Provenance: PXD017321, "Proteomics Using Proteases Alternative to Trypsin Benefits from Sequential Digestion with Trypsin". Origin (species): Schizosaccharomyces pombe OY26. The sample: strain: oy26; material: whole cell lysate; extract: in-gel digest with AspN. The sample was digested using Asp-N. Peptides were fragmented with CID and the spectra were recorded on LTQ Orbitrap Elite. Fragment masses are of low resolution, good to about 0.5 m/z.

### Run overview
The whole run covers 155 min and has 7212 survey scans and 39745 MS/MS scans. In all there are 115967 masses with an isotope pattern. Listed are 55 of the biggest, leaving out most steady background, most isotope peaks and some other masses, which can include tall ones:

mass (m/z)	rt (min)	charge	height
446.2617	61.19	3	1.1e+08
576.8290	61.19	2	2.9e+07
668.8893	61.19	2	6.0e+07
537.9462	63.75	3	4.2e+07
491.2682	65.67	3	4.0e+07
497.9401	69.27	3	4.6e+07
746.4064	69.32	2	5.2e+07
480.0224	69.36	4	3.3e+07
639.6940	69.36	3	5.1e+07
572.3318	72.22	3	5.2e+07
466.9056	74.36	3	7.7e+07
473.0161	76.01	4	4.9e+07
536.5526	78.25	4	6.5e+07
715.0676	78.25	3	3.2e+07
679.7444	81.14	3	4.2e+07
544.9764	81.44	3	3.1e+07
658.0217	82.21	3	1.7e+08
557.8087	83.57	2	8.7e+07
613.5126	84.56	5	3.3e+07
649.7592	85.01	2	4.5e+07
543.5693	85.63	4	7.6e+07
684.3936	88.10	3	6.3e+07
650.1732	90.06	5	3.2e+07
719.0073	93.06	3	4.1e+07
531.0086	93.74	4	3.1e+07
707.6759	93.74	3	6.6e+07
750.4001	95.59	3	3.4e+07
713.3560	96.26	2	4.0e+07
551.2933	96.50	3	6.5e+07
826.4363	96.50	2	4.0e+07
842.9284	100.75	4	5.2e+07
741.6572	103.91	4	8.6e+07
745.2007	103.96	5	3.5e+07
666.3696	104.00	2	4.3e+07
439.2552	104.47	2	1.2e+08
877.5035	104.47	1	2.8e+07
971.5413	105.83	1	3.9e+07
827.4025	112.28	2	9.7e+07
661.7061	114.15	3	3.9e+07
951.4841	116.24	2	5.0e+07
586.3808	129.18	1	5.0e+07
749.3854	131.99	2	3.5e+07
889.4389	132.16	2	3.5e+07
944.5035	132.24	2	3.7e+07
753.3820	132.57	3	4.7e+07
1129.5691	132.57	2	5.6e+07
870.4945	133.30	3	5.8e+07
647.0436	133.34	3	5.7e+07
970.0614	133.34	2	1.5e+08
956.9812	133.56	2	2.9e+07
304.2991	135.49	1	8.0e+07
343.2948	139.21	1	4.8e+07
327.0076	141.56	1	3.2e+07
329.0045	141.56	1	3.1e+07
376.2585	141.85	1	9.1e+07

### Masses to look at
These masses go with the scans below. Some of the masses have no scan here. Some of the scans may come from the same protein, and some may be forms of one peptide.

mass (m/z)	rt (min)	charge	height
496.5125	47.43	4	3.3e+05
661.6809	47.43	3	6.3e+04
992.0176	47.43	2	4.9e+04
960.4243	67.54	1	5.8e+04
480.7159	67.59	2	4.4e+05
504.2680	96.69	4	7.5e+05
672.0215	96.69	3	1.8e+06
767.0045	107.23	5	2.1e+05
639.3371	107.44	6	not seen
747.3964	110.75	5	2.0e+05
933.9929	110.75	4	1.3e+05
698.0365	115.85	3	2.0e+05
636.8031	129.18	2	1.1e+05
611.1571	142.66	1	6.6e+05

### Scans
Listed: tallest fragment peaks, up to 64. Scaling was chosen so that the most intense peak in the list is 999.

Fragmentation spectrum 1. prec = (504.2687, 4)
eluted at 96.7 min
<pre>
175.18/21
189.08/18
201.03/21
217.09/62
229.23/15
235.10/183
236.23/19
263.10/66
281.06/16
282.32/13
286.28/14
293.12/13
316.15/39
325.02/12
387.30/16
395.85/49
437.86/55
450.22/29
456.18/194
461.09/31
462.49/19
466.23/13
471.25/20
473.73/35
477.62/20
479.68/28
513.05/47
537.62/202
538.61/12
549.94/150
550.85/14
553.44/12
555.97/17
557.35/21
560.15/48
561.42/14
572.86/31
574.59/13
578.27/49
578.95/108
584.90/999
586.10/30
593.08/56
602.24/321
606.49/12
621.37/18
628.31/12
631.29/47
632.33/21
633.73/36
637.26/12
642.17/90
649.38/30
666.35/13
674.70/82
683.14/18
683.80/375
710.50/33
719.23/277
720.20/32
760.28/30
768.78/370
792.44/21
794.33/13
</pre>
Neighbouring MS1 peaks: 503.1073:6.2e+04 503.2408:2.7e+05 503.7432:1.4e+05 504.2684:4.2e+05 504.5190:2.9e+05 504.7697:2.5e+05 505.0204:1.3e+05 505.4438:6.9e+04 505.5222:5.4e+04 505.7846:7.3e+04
Best candidate: DFSEVAYETVLEKVTRK, 99%
Labelled peaks: 235.10 [a2], 263.10 [b2], 456.18 [y11+++], 461.09 [b4-H2O], 537.62 [y9++], 560.15 [b5-H2O], 578.27 [b5], 584.90 [y15+++], 602.24 [y10++], 649.38 [b6], 674.70 [y11-H2O++ or y11-NH3++], 683.80 [y11++], 719.23 [y12++], 768.78 [y13++]

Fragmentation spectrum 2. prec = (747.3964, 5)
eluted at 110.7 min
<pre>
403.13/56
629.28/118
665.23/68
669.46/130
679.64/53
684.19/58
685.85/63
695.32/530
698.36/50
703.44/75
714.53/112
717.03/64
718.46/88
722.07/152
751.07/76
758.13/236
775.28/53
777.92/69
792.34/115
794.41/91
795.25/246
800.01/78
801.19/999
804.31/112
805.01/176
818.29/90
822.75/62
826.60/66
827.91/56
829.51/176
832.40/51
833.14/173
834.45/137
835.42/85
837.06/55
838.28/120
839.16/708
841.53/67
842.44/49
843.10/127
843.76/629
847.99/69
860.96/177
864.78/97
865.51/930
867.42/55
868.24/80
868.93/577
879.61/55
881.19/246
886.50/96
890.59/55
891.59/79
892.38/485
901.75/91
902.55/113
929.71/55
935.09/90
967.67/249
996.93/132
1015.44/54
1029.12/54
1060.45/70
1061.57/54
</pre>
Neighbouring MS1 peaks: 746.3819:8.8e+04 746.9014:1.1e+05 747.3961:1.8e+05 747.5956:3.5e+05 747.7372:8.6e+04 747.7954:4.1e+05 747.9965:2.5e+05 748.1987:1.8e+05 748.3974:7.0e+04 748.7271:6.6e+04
Best candidate: (+42.01)-SFSGVKVSPEC(+57.02)LEAFQELKLGKSLRYVVFKMN, 85%
Labelled peaks: 403.13 [b4-H2O], 801.19 [y20+++], 834.45 [b8], 835.42 [b8 13C], 935.09 [y23+++], 1060.45 [b10], 1061.57 [b10 13C]

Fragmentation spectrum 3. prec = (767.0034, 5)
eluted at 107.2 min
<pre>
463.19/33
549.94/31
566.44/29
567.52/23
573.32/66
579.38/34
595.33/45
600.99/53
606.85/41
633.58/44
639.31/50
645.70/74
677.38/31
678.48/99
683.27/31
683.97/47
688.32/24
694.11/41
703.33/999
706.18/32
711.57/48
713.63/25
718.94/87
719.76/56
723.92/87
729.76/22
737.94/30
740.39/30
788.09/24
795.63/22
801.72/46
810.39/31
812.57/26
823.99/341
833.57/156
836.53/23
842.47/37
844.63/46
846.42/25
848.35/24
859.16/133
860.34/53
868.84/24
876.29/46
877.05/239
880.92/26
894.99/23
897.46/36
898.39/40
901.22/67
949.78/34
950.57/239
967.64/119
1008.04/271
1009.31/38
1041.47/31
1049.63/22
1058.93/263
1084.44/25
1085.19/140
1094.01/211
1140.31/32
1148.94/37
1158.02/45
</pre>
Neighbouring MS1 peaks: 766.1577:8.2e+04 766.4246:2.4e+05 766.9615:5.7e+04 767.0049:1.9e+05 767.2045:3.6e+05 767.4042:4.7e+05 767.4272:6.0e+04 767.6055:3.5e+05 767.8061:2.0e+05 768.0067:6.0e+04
Best candidate: DTLRRAFTGIGTDIQATDFSEVAYETVLEKVTRK, 90%
Labelled peaks: 703.33 [b13++], 718.94 [y12++], 859.16 [b16++], 1094.01 [y19++]

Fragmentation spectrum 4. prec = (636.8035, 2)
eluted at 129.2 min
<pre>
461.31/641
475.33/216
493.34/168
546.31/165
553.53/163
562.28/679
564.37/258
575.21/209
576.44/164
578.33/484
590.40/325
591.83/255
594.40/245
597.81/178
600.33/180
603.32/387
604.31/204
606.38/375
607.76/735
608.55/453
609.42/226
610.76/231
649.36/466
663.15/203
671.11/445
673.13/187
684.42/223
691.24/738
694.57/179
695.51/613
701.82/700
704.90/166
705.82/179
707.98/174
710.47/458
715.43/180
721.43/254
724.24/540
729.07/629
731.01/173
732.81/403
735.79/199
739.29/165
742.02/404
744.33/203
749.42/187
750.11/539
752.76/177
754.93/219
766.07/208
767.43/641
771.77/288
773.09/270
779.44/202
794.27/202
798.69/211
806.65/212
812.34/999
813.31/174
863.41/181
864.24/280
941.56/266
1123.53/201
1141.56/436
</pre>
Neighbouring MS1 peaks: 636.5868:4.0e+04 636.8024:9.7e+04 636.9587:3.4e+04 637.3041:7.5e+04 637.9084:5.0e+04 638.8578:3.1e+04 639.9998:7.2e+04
Best candidate: DFSEVAYETVL, 99%
Labelled peaks: 461.31 [y4], 578.33 [b5], 649.36 [b6], 695.51 [y6], 812.34 [b7], 813.31 [b7 13C], 941.56 [b8], 1123.53 [b10-H2O], 1141.56 [b10]

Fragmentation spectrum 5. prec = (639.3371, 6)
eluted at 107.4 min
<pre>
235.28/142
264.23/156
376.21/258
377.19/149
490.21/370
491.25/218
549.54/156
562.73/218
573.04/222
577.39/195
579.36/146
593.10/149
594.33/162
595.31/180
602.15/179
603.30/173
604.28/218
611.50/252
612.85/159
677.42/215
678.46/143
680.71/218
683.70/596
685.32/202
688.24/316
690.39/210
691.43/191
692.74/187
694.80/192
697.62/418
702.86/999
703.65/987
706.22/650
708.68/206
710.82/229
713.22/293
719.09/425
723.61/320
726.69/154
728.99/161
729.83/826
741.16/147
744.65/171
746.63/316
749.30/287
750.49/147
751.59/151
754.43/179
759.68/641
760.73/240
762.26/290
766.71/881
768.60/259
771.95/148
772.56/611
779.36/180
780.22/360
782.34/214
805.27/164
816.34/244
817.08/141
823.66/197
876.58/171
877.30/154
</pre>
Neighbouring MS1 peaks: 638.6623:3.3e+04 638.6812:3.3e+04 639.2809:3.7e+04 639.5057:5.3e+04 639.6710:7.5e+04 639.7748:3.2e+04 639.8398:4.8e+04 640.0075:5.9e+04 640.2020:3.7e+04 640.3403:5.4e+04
Best candidate: DTLRRAFTGIGTDIQATDFSEVAYETVLEKVTRK, 90%
Labelled peaks: 702.86 [b13++], 719.09 [y12++], 759.68 [b14++], 823.66 [b15++]

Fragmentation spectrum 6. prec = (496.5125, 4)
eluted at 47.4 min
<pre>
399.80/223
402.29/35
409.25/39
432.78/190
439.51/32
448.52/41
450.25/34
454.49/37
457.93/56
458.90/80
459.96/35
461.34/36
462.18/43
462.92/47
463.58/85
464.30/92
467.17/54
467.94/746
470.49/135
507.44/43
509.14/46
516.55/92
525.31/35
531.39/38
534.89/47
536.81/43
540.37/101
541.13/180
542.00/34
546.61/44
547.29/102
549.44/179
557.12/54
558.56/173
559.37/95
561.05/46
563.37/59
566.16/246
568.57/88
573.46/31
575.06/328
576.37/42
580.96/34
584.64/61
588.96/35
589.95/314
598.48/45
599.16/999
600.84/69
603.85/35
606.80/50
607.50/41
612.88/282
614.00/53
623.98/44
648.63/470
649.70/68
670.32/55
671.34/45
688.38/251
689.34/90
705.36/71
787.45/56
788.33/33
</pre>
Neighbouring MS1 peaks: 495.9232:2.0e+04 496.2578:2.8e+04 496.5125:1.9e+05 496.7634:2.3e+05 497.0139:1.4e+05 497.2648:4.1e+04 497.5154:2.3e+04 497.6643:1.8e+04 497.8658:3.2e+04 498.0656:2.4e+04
Best candidate: DTKTEIVVEKKSTDKDF, 99%
Labelled peaks: 399.80 [y10+++], 409.25 [y3], 432.78 [y11+++], 470.49 [y12+++], 547.29 [y14+++ or a5], 549.44 [y9++], 568.57 [b15+++], 575.06 [b5], 589.95 [y15+++ or y10-H2O++], 599.16 [y10++], 648.63 [y11++], 688.38 [b6], 689.34 [b6 13C], 787.45 [b7], 788.33 [b7 13C]

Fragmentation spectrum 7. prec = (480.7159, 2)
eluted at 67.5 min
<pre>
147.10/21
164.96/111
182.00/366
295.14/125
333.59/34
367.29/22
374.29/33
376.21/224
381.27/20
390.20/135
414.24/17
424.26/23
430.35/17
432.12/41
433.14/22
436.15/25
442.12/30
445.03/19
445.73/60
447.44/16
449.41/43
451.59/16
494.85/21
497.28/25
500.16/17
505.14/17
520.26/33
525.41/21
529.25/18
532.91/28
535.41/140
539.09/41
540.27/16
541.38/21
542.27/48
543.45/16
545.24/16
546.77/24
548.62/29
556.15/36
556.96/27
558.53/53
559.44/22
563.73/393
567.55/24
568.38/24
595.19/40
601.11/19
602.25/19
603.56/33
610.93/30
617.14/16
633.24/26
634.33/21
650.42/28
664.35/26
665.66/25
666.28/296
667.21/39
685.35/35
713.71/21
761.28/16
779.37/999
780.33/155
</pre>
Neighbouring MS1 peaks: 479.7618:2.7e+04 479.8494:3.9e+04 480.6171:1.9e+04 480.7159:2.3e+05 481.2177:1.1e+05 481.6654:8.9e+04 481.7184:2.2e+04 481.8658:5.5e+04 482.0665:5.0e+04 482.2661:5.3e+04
Best candidate: DC(+57.02)RYAIY, 99%
Labelled peaks: 164.96 [y1-NH3], 182.00 [y1], 295.14 [y2], 390.20 [b6++], 432.12 [b3], 595.19 [b4], 666.28 [b5], 667.21 [b5 13C], 685.35 [y5], 779.37 [b6], 780.33 [b6 13C]

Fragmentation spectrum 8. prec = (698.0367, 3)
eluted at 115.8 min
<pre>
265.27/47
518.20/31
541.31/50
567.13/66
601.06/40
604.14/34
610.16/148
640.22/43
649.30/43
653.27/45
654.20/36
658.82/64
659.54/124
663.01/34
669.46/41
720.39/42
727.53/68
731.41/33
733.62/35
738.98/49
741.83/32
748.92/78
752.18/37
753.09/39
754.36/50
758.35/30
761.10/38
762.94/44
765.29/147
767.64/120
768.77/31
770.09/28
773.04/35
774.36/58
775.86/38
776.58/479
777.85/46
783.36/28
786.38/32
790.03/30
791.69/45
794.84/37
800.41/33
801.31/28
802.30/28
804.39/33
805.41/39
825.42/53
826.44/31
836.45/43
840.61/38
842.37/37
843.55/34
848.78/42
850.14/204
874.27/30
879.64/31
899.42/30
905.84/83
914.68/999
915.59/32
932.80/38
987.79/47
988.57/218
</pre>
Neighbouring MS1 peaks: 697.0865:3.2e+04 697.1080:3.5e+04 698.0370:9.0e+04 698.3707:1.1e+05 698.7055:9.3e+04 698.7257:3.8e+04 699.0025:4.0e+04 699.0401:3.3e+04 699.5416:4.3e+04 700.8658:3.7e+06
Best candidate: DIVRDPESKTPSLIFEFV, 99%
Labelled peaks: 265.27 [y2], 541.31 [y4], 610.16 [b16+++], 767.64 [y6 or b14-H2O++], 776.58 [b14++], 825.42 [b7], 826.44 [b7 13C], 850.14 [b15++], 905.84 [b16-H2O++], 914.68 [b16++]

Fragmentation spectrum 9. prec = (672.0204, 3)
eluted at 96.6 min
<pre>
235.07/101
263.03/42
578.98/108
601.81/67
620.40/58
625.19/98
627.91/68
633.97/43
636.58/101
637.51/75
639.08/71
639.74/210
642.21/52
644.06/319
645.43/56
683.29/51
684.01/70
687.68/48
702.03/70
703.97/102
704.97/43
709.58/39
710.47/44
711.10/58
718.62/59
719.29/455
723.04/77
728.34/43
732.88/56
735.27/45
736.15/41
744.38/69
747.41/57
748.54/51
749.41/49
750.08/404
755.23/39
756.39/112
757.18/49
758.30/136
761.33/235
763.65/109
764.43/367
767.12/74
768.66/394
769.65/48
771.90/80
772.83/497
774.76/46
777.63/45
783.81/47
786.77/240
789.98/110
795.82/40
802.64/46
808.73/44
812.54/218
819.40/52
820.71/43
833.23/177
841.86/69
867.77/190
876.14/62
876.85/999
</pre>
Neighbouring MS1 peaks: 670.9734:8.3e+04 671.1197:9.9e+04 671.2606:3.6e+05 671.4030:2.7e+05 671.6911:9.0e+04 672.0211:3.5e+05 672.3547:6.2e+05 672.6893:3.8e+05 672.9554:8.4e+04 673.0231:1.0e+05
The same neutral mass as scan 1, in a different charge state and at about the same time. Recurring here: that scan's b2, y12++ and y13++.
Best candidate: DFSEVAYETVLEKVTRK, 90%
Labelled peaks: 235.07 [a2], 263.03 [b2], 719.29 [y12++], 756.39 [b13++], 768.66 [y13++], 812.54 [b7], 833.23 [y14++], 876.85 [y15++]

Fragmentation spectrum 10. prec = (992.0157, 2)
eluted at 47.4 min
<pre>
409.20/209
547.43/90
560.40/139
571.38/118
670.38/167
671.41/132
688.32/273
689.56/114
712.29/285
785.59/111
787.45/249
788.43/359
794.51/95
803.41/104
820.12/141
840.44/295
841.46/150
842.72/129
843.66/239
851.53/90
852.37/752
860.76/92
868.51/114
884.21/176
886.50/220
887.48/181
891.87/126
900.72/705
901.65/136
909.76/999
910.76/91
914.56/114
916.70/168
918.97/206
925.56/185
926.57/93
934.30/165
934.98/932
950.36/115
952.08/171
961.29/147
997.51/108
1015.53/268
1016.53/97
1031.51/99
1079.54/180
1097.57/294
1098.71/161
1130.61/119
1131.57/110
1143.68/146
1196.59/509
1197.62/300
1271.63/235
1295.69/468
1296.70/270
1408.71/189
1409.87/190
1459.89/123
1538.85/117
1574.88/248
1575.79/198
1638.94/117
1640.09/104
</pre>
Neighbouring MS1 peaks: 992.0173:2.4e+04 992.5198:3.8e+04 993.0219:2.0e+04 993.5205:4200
Same neutral mass as scan 6, in a different charge state and at about the same time. Shared peaks include that scan's b6, b7 and y3.
Best candidate: DTKTEIVVEKKSTDKDF, 99%
Labelled peaks: 409.20 [y3], 670.38 [b6-H2O], 688.32 [b6], 712.29 [y6], 787.45 [b7], 820.12 [y14++], 840.44 [y7], 841.46 [y7 13C], 852.37 [b15++], 868.51 [b8-H2O], 884.21 [y15++], 886.50 [b8], 909.76 [b16++], 934.98 [y16++], 997.51 [b9-H2O], 1015.53 [b9], 1016.53 [b9 13C], 1079.54 [y9-H2O], 1097.57 [y9], 1098.71 [y9 13C], 1143.68 [b10], 1196.59 [y10], 1197.62 [y10 13C], 1271.63 [b11], 1295.69 [y11], 1296.70 [y11 13C], 1408.71 [y12], 1409.87 [y12 13C], 1459.89 [b13], 1574.88 [b14], 1575.79 [b14 13C], 1638.94 [y14], 1640.09 [y14 13C]

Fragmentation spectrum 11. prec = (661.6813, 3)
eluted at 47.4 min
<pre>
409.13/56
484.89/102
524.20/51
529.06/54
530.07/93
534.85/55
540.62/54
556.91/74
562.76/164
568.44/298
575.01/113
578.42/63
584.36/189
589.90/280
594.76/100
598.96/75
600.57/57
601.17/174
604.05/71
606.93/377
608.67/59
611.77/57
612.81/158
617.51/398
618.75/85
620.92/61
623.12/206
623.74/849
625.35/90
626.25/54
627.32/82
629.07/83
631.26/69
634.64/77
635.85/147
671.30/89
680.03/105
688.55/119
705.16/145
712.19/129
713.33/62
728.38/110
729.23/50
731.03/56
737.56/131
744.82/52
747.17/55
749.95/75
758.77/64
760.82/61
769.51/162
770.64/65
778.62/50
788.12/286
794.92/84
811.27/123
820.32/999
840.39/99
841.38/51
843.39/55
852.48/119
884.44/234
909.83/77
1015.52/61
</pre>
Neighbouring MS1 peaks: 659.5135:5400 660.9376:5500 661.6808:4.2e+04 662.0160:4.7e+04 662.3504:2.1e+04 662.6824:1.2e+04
Same neutral mass as scan 6, in a different charge state and at about the same time. Shared peaks include that scan's b5, b15+++, y3 and y10++.
Best candidate: DTKTEIVVEKKSTDKDF, 99%
Labelled peaks: 409.13 [y3], 484.89 [y8++], 524.20 [y4], 568.44 [b15+++], 575.01 [b5], 589.90 [y15+++ or y10-H2O++], 598.96 [y10++], 606.93 [b16+++], 617.51 [y16-H2O+++], 623.74 [y16+++], 625.35 [y5], 627.32 [b11-H2O++], 680.03 [b12++], 705.16 [y12++], 712.19 [y6], 713.33 [y6 13C], 769.51 [y13++], 788.12 [b14++], 820.32 [y14++], 840.39 [y7], 841.38 [y7 13C], 884.44 [y15++], 1015.52 [b9]

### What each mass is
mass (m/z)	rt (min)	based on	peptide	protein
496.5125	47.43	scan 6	DTKTEIVVEKKSTDKDF	cof1
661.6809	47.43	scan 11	DTKTEIVVEKKSTDKDF	cof1
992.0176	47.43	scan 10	DTKTEIVVEKKSTDKDF	cof1
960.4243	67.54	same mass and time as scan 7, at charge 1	DC(+57.02)RYAIY	cof1
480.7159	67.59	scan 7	DC(+57.02)RYAIY	cof1
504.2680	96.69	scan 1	DFSEVAYETVLEKVTRK	cof1
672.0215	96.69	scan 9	DFSEVAYETVLEKVTRK	cof1
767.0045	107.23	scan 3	DTLRRAFTGIGTDIQATDFSEVAYETVLEKVTRK	cof1
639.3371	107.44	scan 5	DTLRRAFTGIGTDIQATDFSEVAYETVLEKVTRK	cof1
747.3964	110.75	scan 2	(+42.01)-SFSGVKVSPEC(+57.02)LEAFQELKLGKSLRYVVFKMN	cof1
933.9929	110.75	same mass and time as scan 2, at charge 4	(+42.01)-SFSGVKVSPEC(+57.02)LEAFQELKLGKSLRYVVFKMN	cof1
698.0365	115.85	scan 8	DIVRDPESKTPSLIFEFV	cka1
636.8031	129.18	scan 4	DFSEVAYETVL	cof1
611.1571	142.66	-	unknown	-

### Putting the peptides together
- Scans 1, 2, 3, 4, 5, 6, 7, 9, 10 and 11: 6 peptides of Cofilin (cof1, P78929). These scans cover residues 2-50, 61-67 and 104-137 of its 137 residues.